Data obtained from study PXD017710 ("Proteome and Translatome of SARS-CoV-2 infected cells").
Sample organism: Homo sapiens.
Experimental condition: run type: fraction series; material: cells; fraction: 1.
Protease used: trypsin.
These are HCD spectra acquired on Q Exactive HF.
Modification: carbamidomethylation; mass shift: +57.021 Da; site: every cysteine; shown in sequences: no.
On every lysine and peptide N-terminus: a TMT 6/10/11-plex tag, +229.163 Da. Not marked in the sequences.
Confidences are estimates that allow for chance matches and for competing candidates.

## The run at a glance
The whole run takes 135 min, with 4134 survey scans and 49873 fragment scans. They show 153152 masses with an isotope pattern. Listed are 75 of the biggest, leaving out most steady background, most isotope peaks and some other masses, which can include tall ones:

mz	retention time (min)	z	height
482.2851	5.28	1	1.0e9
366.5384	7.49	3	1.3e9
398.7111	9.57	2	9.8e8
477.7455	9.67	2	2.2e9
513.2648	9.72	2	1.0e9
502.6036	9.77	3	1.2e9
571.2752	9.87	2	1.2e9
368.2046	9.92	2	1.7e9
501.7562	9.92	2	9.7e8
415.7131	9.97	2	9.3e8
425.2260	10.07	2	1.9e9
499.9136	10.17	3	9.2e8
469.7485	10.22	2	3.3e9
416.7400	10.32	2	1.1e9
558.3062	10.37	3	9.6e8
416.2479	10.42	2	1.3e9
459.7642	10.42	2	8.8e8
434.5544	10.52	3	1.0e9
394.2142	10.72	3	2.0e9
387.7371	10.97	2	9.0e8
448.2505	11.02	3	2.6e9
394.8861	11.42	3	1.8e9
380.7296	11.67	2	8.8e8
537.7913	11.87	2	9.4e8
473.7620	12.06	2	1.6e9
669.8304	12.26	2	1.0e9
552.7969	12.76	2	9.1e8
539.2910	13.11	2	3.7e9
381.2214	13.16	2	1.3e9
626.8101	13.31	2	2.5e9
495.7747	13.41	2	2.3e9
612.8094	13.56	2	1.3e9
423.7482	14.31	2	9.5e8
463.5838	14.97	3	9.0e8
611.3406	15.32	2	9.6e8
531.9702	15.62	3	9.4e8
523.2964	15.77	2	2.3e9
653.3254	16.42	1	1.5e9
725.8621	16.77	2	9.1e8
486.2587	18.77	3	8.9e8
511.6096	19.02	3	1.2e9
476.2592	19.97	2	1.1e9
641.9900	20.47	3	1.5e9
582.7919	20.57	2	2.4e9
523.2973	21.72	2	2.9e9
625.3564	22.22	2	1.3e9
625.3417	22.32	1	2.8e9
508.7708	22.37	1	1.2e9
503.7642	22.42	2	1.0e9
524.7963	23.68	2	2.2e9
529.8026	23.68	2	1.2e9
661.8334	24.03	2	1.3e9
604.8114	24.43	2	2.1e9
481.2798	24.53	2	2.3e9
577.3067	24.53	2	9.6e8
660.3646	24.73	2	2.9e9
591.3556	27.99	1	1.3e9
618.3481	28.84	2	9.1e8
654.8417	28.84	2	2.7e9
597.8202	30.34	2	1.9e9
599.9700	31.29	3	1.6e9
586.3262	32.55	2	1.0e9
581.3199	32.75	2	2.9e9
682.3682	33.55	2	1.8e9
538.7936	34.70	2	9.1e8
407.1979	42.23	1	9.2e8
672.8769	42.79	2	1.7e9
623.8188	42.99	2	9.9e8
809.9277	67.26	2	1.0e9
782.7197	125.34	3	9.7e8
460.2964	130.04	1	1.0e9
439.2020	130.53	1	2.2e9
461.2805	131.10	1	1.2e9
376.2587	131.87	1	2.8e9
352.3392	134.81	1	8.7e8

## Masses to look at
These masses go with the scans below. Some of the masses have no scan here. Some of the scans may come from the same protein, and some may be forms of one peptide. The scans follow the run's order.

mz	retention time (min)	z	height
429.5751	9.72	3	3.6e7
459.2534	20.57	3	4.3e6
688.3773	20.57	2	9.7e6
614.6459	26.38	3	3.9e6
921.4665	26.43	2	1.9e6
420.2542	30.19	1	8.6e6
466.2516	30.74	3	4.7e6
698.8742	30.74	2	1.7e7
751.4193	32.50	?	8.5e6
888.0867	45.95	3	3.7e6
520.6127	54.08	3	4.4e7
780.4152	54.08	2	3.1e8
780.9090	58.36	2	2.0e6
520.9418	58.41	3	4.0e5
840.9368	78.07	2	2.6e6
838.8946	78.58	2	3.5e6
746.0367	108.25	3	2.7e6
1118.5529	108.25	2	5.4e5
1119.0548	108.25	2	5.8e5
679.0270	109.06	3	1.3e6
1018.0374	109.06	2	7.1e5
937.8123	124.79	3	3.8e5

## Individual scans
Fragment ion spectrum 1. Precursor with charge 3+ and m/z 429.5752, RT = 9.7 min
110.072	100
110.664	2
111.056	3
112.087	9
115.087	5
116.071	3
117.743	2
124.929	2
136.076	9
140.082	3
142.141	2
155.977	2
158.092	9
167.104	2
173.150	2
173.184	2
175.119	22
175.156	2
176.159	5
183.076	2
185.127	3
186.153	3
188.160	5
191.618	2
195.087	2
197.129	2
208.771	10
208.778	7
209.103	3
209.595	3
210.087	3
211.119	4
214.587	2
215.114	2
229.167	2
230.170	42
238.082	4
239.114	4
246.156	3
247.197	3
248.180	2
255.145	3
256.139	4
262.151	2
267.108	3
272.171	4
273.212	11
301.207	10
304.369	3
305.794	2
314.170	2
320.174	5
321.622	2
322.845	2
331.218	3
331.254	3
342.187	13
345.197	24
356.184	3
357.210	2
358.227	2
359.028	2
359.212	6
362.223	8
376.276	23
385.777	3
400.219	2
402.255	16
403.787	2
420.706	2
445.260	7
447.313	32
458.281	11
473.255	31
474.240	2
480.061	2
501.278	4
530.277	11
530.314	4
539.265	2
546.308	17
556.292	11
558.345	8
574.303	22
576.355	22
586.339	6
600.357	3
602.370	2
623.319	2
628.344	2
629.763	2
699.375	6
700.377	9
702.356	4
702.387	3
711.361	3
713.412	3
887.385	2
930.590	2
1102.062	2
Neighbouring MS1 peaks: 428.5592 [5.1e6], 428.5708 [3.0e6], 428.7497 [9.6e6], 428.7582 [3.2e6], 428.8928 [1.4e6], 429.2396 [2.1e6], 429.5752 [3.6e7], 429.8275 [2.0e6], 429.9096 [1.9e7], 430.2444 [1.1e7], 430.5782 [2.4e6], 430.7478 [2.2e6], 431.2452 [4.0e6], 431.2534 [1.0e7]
Likeliest peptide: DQTHEAK (0.99)
Assigned peaks: 110.072 is immonium H, 211.119 is int TH-CO, 230.170 is cleaved tag, 239.114 is int TH, 267.108 is int HE, 345.197 is b1, 356.184 is b4²⁺, 357.210 is y4²⁺, 376.276 is y1, 420.706 is b5²⁺, 445.260 is a2, 447.313 is y2, 473.255 is b2, 546.308 is a3, 556.292 is b3-H2O, 558.345 is y3-H2O, 574.303 is b3, 576.355 is y3, 711.361 is b4, 713.412 is y4

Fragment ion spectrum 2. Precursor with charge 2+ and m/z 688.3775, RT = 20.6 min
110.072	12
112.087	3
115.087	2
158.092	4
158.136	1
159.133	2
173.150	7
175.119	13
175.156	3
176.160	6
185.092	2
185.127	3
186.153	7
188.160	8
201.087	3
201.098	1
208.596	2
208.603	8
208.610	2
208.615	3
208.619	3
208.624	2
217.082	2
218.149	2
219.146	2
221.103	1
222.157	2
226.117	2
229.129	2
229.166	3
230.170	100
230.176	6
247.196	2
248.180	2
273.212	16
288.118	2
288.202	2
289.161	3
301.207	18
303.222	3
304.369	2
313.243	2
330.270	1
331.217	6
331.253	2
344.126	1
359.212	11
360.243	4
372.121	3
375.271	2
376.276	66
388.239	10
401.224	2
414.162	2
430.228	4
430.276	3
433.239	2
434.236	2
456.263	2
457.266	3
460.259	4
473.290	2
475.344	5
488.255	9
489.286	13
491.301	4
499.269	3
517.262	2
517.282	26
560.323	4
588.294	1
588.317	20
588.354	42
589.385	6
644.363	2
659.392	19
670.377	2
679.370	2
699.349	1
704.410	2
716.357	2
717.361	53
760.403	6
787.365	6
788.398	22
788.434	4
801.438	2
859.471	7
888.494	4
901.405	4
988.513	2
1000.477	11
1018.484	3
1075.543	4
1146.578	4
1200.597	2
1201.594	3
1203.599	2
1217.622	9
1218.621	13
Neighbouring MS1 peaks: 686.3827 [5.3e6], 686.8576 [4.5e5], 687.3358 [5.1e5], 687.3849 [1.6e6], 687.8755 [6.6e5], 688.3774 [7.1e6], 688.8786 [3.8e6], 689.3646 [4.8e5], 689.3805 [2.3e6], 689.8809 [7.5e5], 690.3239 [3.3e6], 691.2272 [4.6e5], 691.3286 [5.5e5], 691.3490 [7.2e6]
Likeliest peptide: ASEAEAPDK (0.99)
Assigned peaks: 201.087 is int EA, 217.082 is int SE, 230.170 is cleaved tag, 273.212 is a1, 288.118 is int SEA, 301.207 is b1, 360.243 is a2, 376.276 is y1, 388.239 is b2, 473.290 is y2-H2O, 489.286 is a3, 491.301 is y2, 499.269 is b3-H2O, 517.282 is b3, 560.323 is a4, 588.317 is b4, 588.354 is y3, 659.392 is y4, 679.370 is p-H2O²⁺, 699.349 is b5-H2O, 717.361 is b5, 760.403 is a6, 788.398 is b6, 788.434 is y5, 859.471 is y6, 988.513 is y7, 1000.477 is b8, 1075.543 is y8

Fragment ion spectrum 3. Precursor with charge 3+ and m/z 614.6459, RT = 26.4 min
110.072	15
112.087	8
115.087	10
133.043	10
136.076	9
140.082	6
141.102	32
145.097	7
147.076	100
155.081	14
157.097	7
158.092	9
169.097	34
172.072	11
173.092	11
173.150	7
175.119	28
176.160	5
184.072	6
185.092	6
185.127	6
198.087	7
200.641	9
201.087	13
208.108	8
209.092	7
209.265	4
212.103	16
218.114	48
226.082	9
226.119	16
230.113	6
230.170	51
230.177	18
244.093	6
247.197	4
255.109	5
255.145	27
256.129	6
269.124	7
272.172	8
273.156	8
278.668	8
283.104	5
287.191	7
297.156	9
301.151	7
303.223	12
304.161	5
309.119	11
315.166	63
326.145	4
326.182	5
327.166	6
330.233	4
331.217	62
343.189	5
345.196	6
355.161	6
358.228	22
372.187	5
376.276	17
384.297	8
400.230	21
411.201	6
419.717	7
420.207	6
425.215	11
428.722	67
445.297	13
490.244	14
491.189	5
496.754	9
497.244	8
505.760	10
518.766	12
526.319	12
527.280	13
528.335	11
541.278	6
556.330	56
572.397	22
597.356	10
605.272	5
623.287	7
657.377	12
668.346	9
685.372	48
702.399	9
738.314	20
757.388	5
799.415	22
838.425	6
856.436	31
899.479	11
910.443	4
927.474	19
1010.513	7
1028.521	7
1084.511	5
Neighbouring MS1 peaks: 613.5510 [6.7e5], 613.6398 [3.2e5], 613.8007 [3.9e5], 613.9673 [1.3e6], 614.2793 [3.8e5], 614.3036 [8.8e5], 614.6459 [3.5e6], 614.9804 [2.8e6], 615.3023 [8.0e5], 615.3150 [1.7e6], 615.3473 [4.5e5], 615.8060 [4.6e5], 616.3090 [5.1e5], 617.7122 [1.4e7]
Likeliest peptide: TPQENGATAGSGVQPAQ (0.99)
Assigned peaks: 147.076 is y1, 201.087 is y2-NH3, 212.103 is int GAT-H2O, 218.114 is y2, 230.113 is int GAT, 230.170 is cleaved tag, 297.156 is y3-H2O, 301.151 is int GATA, 303.223 is a1, 315.166 is y3, 331.217 is b1, 355.161 is int PQE, 372.187 is int SGVQ, 425.215 is y4-H2O, 528.335 is a3, 556.330 is b3, 657.377 is a4, 668.346 is b4-NH3, 685.372 is b4, 799.415 is b5, 838.425 is b6-H2O, 856.436 is b6, 899.479 is a7, 910.443 is b7-NH3, 927.474 is b7, 1010.513 is b8-H2O, 1028.521 is b8

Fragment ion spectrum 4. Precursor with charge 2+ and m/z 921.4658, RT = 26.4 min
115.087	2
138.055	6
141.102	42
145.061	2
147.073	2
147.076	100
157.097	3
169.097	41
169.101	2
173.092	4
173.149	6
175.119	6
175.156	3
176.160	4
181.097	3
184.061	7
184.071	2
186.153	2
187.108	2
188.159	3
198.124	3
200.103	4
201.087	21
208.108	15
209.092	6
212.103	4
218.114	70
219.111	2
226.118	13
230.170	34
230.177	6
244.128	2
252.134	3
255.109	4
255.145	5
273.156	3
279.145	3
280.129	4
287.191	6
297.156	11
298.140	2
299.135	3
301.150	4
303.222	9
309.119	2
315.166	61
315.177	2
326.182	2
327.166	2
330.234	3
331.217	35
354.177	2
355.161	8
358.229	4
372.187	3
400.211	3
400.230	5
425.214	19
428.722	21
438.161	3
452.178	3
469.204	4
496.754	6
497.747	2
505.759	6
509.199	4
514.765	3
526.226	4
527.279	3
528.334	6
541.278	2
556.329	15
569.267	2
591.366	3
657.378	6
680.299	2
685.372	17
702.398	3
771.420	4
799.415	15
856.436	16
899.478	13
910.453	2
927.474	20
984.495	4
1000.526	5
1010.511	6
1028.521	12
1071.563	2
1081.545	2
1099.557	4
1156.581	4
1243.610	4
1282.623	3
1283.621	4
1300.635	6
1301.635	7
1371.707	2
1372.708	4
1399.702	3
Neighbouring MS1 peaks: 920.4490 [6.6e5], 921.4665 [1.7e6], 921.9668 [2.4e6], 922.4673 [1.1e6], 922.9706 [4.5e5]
Same neutral mass as scan 3, in a different charge state and at about the same time. Shared peaks include scan 3's b4, b5, b6, b7, b8, y1, y2 and y3.
Likeliest peptide: TPQENGATAGSGVQPAQ (0.99)
Assigned peaks: 141.102 is int PA-CO, 145.061 is int GS, 147.076 is y1, 157.097 is int GV, 169.097 is int PA, 173.092 is int AT, 198.124 is int PQ-CO, 200.103 is y2-H2O, 201.087 is y2-NH3, 218.114 is y2, 226.118 is int PQ, 230.170 is cleaved tag, 244.128 is int ATA, 297.156 is y3-H2O, 298.140 is y3-NH3, 301.150 is int GATA, 303.222 is a1, 315.166 is y3, 331.217 is b1, 355.161 is int PQE, 372.187 is int SGVQ, 425.214 is y4-H2O, 469.204 is int PQEN, 526.226 is int PQENG, 528.334 is a3, 556.329 is b3, 657.378 is a4, 685.372 is b4, 771.420 is a5, 799.415 is b5, 856.436 is b6, 899.478 is a7, 910.453 is b7-NH3, 927.474 is b7, 1000.526 is a8, 1010.511 is b8-H2O, 1028.521 is b8, 1071.563 is a9, 1081.545 is b9-H2O, 1099.557 is b9, 1156.581 is b10, 1243.610 is b11, 1282.623 is b12-H2O, 1283.621 is b12-H2O isotope, 1300.635 is b12, 1301.635 is b12 isotope, 1371.707 is a13, 1399.702 is b13

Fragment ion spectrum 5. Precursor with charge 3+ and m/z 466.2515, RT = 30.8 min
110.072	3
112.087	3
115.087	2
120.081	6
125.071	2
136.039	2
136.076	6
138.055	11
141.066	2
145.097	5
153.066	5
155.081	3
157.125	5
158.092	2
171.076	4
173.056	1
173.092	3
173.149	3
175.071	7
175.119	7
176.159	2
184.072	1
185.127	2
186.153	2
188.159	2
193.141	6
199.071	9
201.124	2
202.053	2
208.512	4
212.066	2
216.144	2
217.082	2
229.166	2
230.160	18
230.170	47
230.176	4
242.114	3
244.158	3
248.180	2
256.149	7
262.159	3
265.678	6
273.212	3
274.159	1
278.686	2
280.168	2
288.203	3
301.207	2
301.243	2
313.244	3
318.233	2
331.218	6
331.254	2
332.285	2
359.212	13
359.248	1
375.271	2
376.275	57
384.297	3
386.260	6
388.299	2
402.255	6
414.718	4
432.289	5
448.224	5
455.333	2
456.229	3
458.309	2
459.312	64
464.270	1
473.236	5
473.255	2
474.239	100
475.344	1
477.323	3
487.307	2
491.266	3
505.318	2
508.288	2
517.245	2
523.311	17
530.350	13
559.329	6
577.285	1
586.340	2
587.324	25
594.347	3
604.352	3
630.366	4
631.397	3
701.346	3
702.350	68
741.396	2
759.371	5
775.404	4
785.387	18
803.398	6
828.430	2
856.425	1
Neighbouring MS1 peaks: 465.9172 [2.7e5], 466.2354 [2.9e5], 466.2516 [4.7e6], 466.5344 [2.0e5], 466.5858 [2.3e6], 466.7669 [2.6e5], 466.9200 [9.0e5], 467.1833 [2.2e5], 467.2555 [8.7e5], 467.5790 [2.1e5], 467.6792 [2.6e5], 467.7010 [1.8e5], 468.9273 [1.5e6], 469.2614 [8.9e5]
Likeliest peptide: EDIDTAM(+15.99)K (0.99)
Assigned peaks: 145.097 is int TA-CO, 155.081 is int TA-H2O, 173.092 is int TA, 199.071 is int DT-H2O, 217.082 is int DT, 230.160 is y2-CH4SO²⁺, 230.170 is cleaved tag, 262.159 is y2²⁺, 331.218 is a1, 359.212 is b1, 359.248 is y1-NH3, 376.275 is y1, 456.229 is b2-H2O, 459.312 is y2-CH4SO, 474.239 is b2, 523.311 is y2, 530.350 is y3-CH4SO, 559.329 is a3, 587.324 is b3, 594.347 is y3, 631.397 is y4-CH4SO, 702.350 is b4, 775.404 is a5, 785.387 is b5-H2O, 803.398 is b5, 856.425 is b6-H2O

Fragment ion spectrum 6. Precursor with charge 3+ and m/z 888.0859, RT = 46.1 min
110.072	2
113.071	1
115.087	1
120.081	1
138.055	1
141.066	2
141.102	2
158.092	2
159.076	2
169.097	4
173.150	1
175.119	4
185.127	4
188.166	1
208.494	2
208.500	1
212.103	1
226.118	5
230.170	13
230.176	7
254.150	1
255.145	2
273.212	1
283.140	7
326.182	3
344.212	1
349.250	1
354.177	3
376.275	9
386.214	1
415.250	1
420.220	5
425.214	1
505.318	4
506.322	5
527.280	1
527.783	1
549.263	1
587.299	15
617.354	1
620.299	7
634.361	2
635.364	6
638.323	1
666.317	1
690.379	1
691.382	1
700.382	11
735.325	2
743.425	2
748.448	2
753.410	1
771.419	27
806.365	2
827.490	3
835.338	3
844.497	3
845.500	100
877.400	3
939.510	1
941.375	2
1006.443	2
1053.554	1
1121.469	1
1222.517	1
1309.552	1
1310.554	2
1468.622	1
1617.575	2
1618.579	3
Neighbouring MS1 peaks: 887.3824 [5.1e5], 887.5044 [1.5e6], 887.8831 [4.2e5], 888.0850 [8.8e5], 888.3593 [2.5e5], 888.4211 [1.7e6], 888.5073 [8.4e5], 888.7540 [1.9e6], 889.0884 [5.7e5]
Likeliest peptide: NAGDLAPAGGAASASTDEAADAESGTR (0.99)
Assigned peaks: 158.092 is y1-NH3, 175.119 is y1, 226.118 is int PAG, 230.170 is cleaved tag, 283.140 is int PAGG, 344.212 is b1, 354.177 is int PAGGA, 415.250 is b2, 420.220 is y4, 425.214 is int PAGGAA, 549.263 is y5, 587.299 is b4, 620.299 is y6, 700.382 is b5, 735.325 is y7, 743.425 is a6, 753.410 is b6-H2O, 771.419 is b6, 806.365 is y8, 877.400 is y9, 939.510 is b8, 1006.443 is y10, 1053.554 is b10, 1121.469 is y11, 1222.517 is y12, 1309.552 is y13, 1310.554 is y13 isotope

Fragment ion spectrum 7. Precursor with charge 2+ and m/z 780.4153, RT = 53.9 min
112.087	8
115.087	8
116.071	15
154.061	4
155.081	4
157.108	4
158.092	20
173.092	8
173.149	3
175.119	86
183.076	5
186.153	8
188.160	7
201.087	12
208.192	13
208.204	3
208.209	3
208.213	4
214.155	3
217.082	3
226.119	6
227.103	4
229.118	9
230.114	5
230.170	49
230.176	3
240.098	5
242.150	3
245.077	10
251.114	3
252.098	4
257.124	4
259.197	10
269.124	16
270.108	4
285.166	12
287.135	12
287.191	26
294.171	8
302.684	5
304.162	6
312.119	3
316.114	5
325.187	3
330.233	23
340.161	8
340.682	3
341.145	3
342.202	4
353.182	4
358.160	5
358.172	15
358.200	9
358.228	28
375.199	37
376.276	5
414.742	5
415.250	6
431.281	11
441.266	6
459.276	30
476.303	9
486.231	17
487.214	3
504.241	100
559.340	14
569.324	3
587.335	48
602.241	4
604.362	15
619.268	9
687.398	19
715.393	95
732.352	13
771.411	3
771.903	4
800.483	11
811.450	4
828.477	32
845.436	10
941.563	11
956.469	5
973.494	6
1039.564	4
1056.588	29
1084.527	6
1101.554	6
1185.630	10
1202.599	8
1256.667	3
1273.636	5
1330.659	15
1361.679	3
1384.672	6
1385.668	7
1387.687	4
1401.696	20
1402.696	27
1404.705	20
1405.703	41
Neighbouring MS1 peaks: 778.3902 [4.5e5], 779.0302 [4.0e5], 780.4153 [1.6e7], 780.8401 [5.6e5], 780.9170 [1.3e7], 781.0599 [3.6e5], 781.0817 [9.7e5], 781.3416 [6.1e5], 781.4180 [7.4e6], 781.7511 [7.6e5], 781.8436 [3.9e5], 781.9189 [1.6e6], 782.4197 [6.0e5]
Likeliest peptide: GATQQILDEAER (0.99)
Assigned peaks: 112.087 is immonium R-NH3, 155.081 is int AT-H2O, 157.108 is y1-H2O, 158.092 is y1-NH3, 173.092 is int AT, 175.119 is y1, 183.076 is int EA-H2O, 201.087 is int EA, 214.155 is int QI-CO, 217.082 is int DE-CO, 229.118 is int LD, 230.114 is int TQ, 230.170 is cleaved tag, 242.150 is int QI, 245.077 is int DE, 257.124 is int QQ, 259.197 is a1, 287.135 is y2-NH3, 287.191 is b1, 304.162 is y2, 316.114 is int DEA, 330.233 is a2, 342.202 is int ILD, 358.160 is int LDE, 358.172 is y3-NH3, 358.228 is b2, 375.199 is y3, 431.281 is a3, 441.266 is b3-H2O, 459.276 is b3, 486.231 is y4-H2O, 487.214 is y4-NH3, 504.241 is y4, 559.340 is a4, 569.324 is b4-H2O, 587.335 is b4, 602.241 is y5-NH3, 619.268 is y5, 687.398 is a5, 715.393 is b5, 732.352 is y6, 771.411 is p-H2O²⁺, 771.903 is p-NH3²⁺, 800.483 is a6, 811.450 is b6-NH3, 828.477 is b6, 845.436 is y7, 941.563 is b7, 956.469 is y8-NH3, 973.494 is y8, 1039.564 is b8-NH3, 1056.588 is b8, 1084.527 is y9-NH3, 1101.554 is y9, 1185.630 is b9, 1202.599 is y10, 1256.667 is b10, 1273.636 is y11

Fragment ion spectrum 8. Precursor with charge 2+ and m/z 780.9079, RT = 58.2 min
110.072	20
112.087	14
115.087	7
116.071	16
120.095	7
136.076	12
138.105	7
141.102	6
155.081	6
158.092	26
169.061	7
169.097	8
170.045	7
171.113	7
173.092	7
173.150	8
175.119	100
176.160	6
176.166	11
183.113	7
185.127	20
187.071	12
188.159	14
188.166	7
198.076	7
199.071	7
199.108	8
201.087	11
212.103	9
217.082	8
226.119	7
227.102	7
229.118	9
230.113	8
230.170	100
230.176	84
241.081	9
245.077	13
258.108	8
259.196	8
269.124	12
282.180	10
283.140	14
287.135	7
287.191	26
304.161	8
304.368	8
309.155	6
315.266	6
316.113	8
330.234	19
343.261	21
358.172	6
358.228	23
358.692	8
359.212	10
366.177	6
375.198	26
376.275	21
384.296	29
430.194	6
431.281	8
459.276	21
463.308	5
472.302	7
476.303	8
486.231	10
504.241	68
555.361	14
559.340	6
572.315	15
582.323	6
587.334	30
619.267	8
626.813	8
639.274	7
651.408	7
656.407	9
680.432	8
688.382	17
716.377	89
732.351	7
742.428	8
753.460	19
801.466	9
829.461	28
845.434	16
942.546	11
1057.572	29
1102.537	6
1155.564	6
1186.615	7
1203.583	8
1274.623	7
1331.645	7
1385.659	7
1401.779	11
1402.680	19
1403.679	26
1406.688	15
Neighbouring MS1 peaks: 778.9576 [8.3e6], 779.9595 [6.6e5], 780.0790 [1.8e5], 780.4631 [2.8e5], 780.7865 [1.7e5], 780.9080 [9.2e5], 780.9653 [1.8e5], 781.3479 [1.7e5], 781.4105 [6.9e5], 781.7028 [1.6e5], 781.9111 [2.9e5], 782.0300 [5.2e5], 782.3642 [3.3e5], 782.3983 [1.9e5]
Compared with scan 7, this peptide measures about 0.99 Da heavier. The peaks in common include that scan's b4, y1, y2, y3, y4, y5, y6 and y7. Shifted by that mass: scan 7's b5 to 716.377, b6 to 829.461, b7 to 942.546, b8 to 1057.572, b9 to 1186.615.
Likeliest peptide: GATQQ(+0.98)ILDEAER (0.98)
Assigned peaks: 112.087 is immonium R-NH3, 158.092 is y1-NH3, 175.119 is y1, 230.170 is cleaved tag, 259.196 is a1, 287.135 is y2-NH3, 287.191 is b1, 304.161 is y2, 316.113 is int DEA, 330.234 is a2, 358.172 is y3-NH3, 358.228 is b2, 375.198 is y3, 430.194 is int ATQQ(+0.98), 431.281 is a3, 459.276 is b3, 486.231 is y4-H2O, 504.241 is y4, 559.340 is a4, 587.334 is b4, 619.267 is y5, 688.382 is a5, 716.377 is b5, 732.351 is y6, 801.466 is a6, 829.461 is b6, 845.434 is y7, 942.546 is b7, 1057.572 is b8, 1102.537 is y9, 1186.615 is b9, 1203.583 is y10, 1274.623 is y11

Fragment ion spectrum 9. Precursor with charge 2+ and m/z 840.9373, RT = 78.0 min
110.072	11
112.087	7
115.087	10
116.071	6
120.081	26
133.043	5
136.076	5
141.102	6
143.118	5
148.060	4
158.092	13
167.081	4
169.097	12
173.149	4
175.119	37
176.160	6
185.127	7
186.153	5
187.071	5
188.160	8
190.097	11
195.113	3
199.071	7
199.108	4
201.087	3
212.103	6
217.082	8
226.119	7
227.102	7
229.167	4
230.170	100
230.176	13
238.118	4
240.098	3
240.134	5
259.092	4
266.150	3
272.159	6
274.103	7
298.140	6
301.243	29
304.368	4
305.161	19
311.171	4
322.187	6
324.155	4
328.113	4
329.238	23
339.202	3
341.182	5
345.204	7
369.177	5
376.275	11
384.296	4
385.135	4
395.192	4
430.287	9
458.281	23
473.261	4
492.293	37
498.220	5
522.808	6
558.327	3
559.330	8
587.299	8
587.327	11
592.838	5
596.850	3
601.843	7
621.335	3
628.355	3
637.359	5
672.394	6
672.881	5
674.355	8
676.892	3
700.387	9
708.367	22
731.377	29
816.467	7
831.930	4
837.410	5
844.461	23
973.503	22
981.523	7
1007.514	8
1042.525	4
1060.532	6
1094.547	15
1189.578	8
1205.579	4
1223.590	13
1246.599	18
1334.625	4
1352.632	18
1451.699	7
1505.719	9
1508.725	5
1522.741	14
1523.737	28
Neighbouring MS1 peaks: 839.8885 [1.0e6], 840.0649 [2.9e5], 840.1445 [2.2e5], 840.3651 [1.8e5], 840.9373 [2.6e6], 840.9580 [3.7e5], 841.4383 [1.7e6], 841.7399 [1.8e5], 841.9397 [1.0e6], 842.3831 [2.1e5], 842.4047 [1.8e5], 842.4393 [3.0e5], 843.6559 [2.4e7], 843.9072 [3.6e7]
Likeliest peptide: VEESGLESEGIFR (0.99)
Assigned peaks: 112.087 is immonium R-NH3, 120.081 is immonium F, 158.092 is y1-NH3, 175.119 is y1, 187.071 is int EG, 199.071 is int ES-H2O, 217.082 is int ES, 230.170 is cleaved tag, 259.092 is int EE, 274.103 is int ESG, 301.243 is a1, 305.161 is y2-NH3, 322.187 is y2, 329.238 is b1, 430.287 is a2, 458.281 is b2, 492.293 is y4, 559.330 is a3, 587.327 is b3, 621.335 is y5, 674.355 is b4, 708.367 is y6, 731.377 is b5, 816.467 is a6, 831.930 is p-H2O²⁺, 837.410 is y7, 844.461 is b6, 973.503 is b7, 1007.514 is y9, 1042.525 is b8-H2O, 1060.532 is b8, 1094.547 is y10, 1189.578 is b9, 1205.579 is y11-H2O, 1223.590 is y11, 1246.599 is b10, 1334.625 is y12-H2O, 1352.632 is y12

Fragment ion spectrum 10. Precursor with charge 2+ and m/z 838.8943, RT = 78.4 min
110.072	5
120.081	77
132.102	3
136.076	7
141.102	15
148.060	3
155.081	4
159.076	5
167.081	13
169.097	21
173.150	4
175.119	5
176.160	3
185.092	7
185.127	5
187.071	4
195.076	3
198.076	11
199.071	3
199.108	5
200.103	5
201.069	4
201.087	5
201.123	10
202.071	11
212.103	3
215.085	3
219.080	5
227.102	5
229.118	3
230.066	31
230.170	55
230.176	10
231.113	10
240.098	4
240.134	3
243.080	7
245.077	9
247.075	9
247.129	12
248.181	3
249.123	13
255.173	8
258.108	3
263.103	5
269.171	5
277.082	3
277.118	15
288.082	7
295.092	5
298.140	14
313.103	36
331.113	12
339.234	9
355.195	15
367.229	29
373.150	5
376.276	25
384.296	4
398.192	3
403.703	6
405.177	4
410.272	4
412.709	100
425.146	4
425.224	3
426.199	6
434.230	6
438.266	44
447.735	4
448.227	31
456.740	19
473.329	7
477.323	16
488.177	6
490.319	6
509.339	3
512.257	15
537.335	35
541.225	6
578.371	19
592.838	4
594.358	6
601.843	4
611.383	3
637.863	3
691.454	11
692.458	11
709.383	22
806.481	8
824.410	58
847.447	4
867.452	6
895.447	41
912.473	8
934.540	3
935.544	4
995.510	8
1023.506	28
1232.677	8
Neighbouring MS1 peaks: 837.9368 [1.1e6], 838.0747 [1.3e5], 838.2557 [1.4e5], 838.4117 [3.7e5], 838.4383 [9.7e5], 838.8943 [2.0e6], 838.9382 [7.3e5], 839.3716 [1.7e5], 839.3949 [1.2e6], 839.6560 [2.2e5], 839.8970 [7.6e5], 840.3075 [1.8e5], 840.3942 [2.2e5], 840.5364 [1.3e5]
Likeliest peptide: HAVGDDAQFEMDI (0.99)
Assigned peaks: 110.072 is immonium H, 120.081 is immonium F, 132.102 is y1, 159.076 is int DA-CO, 187.071 is int DA, 200.103 is int AQ, 219.080 is int MD-CO, 229.118 is y2-H2O, 230.170 is cleaved tag, 247.075 is int MD, 247.129 is y2, 249.123 is int FE-CO, 277.118 is int FE, 288.082 is int GDD, 339.234 is a1, 367.229 is b1, 403.703 is b6-H2O²⁺, 405.177 is int QFE, 410.272 is a2, 412.709 is b6²⁺, 438.266 is b2, 448.227 is b7²⁺, 509.339 is a3, 512.257 is b8²⁺, 537.335 is b3, 594.358 is b4, 709.383 is b5, 824.410 is b6, 867.452 is a7, 895.447 is b7, 995.510 is a8, 1023.506 is b8

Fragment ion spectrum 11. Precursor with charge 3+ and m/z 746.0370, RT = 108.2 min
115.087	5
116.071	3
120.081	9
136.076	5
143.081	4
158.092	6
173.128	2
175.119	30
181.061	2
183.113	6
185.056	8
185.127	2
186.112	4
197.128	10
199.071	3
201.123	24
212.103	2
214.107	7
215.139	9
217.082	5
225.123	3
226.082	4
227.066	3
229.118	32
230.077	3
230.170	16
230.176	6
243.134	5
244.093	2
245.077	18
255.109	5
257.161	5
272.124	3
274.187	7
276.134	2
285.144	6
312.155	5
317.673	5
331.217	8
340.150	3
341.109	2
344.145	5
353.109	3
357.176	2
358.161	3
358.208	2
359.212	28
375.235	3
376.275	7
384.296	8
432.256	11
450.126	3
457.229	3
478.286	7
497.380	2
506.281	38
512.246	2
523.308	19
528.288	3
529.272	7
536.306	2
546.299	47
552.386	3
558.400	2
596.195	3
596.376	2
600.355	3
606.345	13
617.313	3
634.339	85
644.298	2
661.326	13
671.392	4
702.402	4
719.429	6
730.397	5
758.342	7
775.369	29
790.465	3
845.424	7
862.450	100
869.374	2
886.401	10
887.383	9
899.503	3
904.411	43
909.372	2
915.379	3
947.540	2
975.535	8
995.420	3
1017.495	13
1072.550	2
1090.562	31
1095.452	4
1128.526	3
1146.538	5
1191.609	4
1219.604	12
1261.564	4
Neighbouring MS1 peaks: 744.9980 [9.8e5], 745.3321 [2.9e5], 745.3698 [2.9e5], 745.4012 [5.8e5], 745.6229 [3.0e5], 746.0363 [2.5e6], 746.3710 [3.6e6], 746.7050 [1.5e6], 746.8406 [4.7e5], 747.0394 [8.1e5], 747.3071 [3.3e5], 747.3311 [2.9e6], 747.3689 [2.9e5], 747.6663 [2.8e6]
Likeliest peptide: EFQLDLDEIENDNGTVR (0.99)
Assigned peaks: 120.081 is immonium F, 158.092 is y1-NH3, 173.128 is int TV-CO, 175.119 is y1, 183.113 is int TV-H2O, 201.123 is int TV, 215.139 is int EI-CO, 217.082 is int DE-CO, 225.123 is int EI-H2O, 226.082 is int EN-H2O, 227.066 is int DE-H2O, 229.118 is int LD, 230.077 is int ND, 230.170 is cleaved tag, 243.134 is int EI, 244.093 is int EN, 245.077 is int DE, 257.161 is y2-NH3, 274.187 is y2, 276.134 is int FQ, 331.217 is a1, 340.150 is int LDE-H2O, 344.145 is int DLD, 357.176 is int QLD, 358.161 is int LDE, 358.208 is y3-NH3, 359.212 is b1, 375.235 is y3, 432.256 is y4, 457.229 is int LDLD, 478.286 is a2, 506.281 is b2, 528.288 is y5-H2O, 529.272 is y5-NH3, 546.299 is y5, 606.345 is a3, 617.313 is b3-NH3, 634.339 is b3, 644.298 is y6-NH3, 661.326 is y6, 730.397 is b4-NH3, 758.342 is y7-NH3, 775.369 is y7, 845.424 is b5-NH3, 862.450 is b5, 886.401 is y8-H2O, 887.383 is y8-NH3, 904.411 is y8, 947.540 is a6, 975.535 is b6, 1017.495 is y9, 1072.550 is b7-H2O, 1090.562 is b7, 1128.526 is y10-H2O, 1146.538 is y10, 1191.609 is a8, 1219.604 is b8, 1261.564 is y11

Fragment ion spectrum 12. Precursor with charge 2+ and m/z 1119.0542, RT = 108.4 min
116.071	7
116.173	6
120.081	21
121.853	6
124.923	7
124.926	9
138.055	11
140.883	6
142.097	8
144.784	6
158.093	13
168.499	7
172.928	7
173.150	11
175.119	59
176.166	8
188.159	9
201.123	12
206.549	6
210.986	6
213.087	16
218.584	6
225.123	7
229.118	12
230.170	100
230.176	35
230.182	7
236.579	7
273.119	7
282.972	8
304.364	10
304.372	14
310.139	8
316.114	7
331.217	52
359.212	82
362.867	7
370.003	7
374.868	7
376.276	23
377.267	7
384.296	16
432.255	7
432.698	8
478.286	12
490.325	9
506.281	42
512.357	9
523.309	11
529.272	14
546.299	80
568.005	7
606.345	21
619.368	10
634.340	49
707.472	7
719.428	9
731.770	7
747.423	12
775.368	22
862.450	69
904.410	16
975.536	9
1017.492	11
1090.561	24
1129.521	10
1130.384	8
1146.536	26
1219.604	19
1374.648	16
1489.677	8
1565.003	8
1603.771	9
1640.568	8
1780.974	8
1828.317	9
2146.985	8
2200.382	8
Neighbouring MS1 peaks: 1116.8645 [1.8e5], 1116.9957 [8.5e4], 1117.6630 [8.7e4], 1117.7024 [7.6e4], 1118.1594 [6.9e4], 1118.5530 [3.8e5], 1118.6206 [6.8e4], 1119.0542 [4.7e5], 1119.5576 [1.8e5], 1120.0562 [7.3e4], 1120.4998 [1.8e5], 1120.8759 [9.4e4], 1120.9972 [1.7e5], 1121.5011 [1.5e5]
Likeliest peptide: EFQLDLDEIENDNGTVR isolated at M+1 (0.99)
Assigned peaks: 120.081 is immonium F, 158.093 is y1-NH3, 175.119 is y1, 201.123 is int TV, 229.118 is int LD, 230.170 is cleaved tag, 273.119 is int NGT, 331.217 is a1, 359.212 is b1, 432.255 is y4, 478.286 is a2, 506.281 is b2, 529.272 is y5-NH3, 546.299 is y5, 606.345 is a3, 634.340 is b3, 719.428 is a4, 747.423 is b4, 775.368 is y7, 862.450 is b5, 904.410 is y8, 975.536 is b6, 1017.492 is y9, 1090.561 is b7, 1129.521 is y10-NH3, 1146.536 is y10, 1219.604 is b8, 1374.648 is y12, 1489.677 is y13

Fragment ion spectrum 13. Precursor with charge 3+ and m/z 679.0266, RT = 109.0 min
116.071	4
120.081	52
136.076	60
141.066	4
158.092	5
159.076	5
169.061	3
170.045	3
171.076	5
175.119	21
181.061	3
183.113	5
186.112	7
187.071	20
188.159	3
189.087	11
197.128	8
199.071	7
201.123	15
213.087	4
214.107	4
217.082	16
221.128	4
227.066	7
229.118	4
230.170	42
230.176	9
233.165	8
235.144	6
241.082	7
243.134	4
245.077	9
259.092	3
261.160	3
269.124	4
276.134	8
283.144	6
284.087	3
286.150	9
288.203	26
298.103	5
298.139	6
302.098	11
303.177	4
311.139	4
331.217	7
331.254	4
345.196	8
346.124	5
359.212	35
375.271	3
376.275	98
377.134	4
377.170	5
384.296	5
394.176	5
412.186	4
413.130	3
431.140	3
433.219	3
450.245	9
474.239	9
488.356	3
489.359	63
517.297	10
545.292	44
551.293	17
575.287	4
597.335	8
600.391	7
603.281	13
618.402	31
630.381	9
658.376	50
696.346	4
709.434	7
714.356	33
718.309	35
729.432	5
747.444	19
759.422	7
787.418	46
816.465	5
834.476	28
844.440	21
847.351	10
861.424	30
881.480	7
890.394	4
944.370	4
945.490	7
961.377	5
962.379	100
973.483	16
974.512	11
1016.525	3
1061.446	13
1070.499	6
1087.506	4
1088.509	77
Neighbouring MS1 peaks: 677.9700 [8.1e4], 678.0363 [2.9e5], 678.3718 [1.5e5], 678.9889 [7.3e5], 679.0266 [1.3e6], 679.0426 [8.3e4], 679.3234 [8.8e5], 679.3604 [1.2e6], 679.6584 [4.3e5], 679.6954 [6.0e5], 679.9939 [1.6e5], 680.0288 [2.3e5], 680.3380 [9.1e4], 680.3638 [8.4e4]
Likeliest peptide: EWLEGEDLSEELK (0.99)
Assigned peaks: 159.076 is int EG-CO, 169.061 is int EG-H2O, 183.113 is int LS-H2O, 187.071 is int EG, 189.087 is int SE-CO, 199.071 is int SE-H2O, 201.123 is int LS, 217.082 is int SE, 227.066 is int ED-H2O, 229.118 is int DL, 230.170 is cleaved tag, 241.082 is int EE-H2O, 243.134 is int LE, 245.077 is int ED, 259.092 is int EE, 284.087 is int GED-H2O, 302.098 is int GED, 331.217 is a1, 346.124 is int SEE, 359.212 is b1, 376.275 is y1, 431.140 is int EGED, 489.359 is y2, 517.297 is a2, 545.292 is b2, 600.391 is y3-H2O, 618.402 is y3, 630.381 is a3, 658.376 is b3, 729.432 is y4-H2O, 747.444 is y4, 759.422 is a4, 787.418 is b4, 816.465 is y5-H2O, 834.476 is y5, 844.440 is b5, 945.490 is a6, 973.483 is b6, 1070.499 is b7-H2O, 1088.509 is b7
Likely interfering peptide: DEEDEDVLFYTFQR (3+), giving 175.119 is y1, 303.177 is y2, 450.245 is y3, 474.239 is b2, 551.293 is y4, 603.281 is b3, 714.356 is y5, 718.309 is b4, 847.351 is b5, 861.424 is y6, 962.379 is b6, 974.512 is y7, 1061.446 is b7

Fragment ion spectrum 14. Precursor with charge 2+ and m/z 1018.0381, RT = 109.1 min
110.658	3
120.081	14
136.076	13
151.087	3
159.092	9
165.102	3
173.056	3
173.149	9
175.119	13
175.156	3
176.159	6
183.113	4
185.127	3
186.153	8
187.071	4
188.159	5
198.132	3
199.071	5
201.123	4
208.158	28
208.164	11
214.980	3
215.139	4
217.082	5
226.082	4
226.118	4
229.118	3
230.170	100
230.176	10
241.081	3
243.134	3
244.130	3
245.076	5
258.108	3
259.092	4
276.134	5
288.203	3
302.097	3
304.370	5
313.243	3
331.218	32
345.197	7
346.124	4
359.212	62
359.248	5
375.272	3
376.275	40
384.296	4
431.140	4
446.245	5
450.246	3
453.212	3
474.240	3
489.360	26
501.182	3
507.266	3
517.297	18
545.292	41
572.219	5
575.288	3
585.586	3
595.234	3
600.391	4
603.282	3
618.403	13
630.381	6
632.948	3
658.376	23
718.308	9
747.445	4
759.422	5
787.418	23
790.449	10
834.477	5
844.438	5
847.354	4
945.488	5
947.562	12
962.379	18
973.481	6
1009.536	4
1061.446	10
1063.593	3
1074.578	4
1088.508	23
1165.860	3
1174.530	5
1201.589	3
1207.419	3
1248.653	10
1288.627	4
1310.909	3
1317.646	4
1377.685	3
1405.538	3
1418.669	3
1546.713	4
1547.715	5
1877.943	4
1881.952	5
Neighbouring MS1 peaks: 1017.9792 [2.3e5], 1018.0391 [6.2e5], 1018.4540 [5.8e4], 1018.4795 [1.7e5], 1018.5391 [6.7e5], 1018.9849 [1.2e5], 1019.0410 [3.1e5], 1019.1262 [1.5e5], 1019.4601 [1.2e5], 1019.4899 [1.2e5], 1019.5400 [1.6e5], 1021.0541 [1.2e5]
Same neutral mass as scan 13, in a different charge state and at about the same time. Shared peaks include scan 13's b5, b6, b7, y1, y2, y3, y4 and y5.
Likeliest peptide: EWLEGEDLSEELK (0.99)
Assigned peaks: 159.092 is immonium W, 183.113 is int LS-H2O, 187.071 is int EG, 199.071 is int SE-H2O, 201.123 is int LS, 215.139 is int LE-CO, 217.082 is int SE, 229.118 is int DL, 230.170 is cleaved tag, 241.081 is int EE-H2O, 243.134 is int LE, 245.076 is int ED, 259.092 is int EE, 302.097 is int GED, 331.218 is a1, 346.124 is int SEE, 359.212 is b1, 359.248 is y1-NH3, 376.275 is y1, 431.140 is int EGED, 489.360 is y2, 517.297 is a2, 545.292 is b2, 600.391 is y3-H2O, 618.403 is y3, 630.381 is a3, 658.376 is b3, 747.445 is y4, 759.422 is a4, 787.418 is b4, 834.477 is y5, 844.438 is b5, 945.488 is a6, 947.562 is y6, 973.481 is b6, 1088.508 is b7, 1201.589 is b8, 1248.653 is y9, 1288.627 is b9, 1377.685 is y10, 1546.713 is b11, 1547.715 is b11 isotope

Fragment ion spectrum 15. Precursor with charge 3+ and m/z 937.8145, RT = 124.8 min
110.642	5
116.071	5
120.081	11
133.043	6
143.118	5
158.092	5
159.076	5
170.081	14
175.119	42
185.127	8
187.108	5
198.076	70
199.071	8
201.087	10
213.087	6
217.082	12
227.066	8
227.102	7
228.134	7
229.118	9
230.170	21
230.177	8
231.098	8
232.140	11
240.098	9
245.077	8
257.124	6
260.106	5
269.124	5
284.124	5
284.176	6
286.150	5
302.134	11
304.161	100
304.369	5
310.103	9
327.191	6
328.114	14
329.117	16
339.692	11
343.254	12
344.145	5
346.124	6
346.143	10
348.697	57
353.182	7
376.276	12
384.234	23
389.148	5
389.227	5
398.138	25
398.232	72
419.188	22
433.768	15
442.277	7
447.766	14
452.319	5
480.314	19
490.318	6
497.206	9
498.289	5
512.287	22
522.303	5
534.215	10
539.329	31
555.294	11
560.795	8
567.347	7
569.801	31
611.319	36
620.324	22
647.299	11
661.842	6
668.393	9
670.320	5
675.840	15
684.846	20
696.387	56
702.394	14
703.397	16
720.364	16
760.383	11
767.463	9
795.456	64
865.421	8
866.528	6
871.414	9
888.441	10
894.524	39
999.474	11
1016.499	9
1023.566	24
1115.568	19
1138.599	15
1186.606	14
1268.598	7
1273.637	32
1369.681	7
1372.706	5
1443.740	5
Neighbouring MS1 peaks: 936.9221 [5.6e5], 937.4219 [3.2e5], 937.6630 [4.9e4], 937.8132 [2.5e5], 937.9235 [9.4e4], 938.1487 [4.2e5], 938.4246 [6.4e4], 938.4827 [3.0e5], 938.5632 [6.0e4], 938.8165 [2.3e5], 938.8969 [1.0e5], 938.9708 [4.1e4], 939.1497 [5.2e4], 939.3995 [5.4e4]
Likeliest peptide: IHSEVVEDTEAVSAVQQLLDDER (0.99)
Assigned peaks: 158.092 is y1-NH3, 159.076 is int SA, 175.119 is y1, 187.108 is int VS, 199.071 is int SE-H2O, 201.087 is int EA, 213.087 is int TE-H2O, 217.082 is int SE, 227.066 is int ED-H2O, 228.134 is int VQ, 229.118 is int EV, 230.170 is cleaved tag, 231.098 is int TE, 245.077 is int ED, 257.124 is int QQ, 284.124 is int TEA-H2O, 284.176 is b3²⁺, 286.150 is y2-H2O, 302.134 is int TEA, 304.161 is y2, 328.114 is int EDT-H2O, 339.692 is b4-H2O²⁺, 343.254 is b1, 344.145 is int VED, 346.124 is int EDT, 348.697 is b4²⁺, 389.227 is b5-H2O²⁺, 398.232 is b5²⁺, 419.188 is y3, 447.766 is b6²⁺, 452.319 is a2, 480.314 is b2, 512.287 is b7²⁺, 534.215 is y4, 560.795 is b8-H2O²⁺, 567.347 is b3, 569.801 is b8²⁺, 611.319 is b9-H2O²⁺, 620.324 is b9²⁺, 647.299 is y5, 668.393 is a4, 675.840 is b10-H2O²⁺, 684.846 is b10²⁺, 696.387 is b4, 720.364 is b11²⁺, 760.383 is y6, 767.463 is a5, 795.456 is b5, 866.528 is a6, 871.414 is y7-NH3, 888.441 is y7, 894.524 is b6, 999.474 is y8-NH3, 1016.499 is y8, 1023.566 is b7, 1115.568 is y9, 1138.599 is b8, 1186.606 is y10, 1273.637 is y11, 1372.706 is y12, 1443.740 is y13

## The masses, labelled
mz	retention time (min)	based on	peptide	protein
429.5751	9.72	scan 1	DQTHEAK	THOC5
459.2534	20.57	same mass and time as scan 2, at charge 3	ASEAEAPDK	CDKN2AIP
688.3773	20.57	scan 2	ASEAEAPDK	CDKN2AIP
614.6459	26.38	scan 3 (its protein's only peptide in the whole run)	TPQENGATAGSGVQPAQ	AGPAT2 (rests on one peptide)
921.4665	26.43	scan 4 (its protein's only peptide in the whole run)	TPQENGATAGSGVQPAQ	AGPAT2 (rests on one peptide)
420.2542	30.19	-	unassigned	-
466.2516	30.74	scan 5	EDIDTAM(+15.99)K	HADH
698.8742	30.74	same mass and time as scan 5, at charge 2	EDIDTAM(+15.99)K	HADH
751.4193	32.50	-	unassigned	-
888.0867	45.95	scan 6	NAGDLAPAGGAASASTDEAADAESGTR	CDKN2AIP
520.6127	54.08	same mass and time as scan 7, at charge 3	GATQQILDEAER	CCT2
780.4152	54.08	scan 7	GATQQILDEAER	CCT2
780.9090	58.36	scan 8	GATQQ(+0.98)ILDEAER	CCT2
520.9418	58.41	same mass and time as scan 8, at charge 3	GATQQ(+0.98)ILDEAER	CCT2
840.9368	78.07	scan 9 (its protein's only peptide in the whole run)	VEESGLESEGIFR	ARHGAP28 (rests on one peptide)
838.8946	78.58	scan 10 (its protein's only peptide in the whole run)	HAVGDDAQFEMDI	EIF4EBP2 (rests on one peptide)
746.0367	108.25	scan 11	EFQLDLDEIENDNGTVR	CKAP5
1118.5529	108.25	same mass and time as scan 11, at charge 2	EFQLDLDEIENDNGTVR	CKAP5
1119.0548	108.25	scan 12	EFQLDLDEIENDNGTVR isolated at M+1	CKAP5
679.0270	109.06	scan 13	EWLEGEDLSEELK	CKAP5
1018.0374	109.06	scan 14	EWLEGEDLSEELK	CKAP5
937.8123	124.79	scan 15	IHSEVVEDTEAVSAVQQLLDDER	SDSL

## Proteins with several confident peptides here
- Scans 2 and 6: 2 peptides of CDKN2A-interacting protein (CDKN2AIP, Q9NXV6). These scans cover residues 42-68 and 230-238 of its 580 residues.
- Scans 11, 12, 13 and 14: 2 peptides of Cytoskeleton-associated protein 5 (CKAP5, Q14008). These scans cover residues 976-988 and 1483-1499 of its 2032 residues.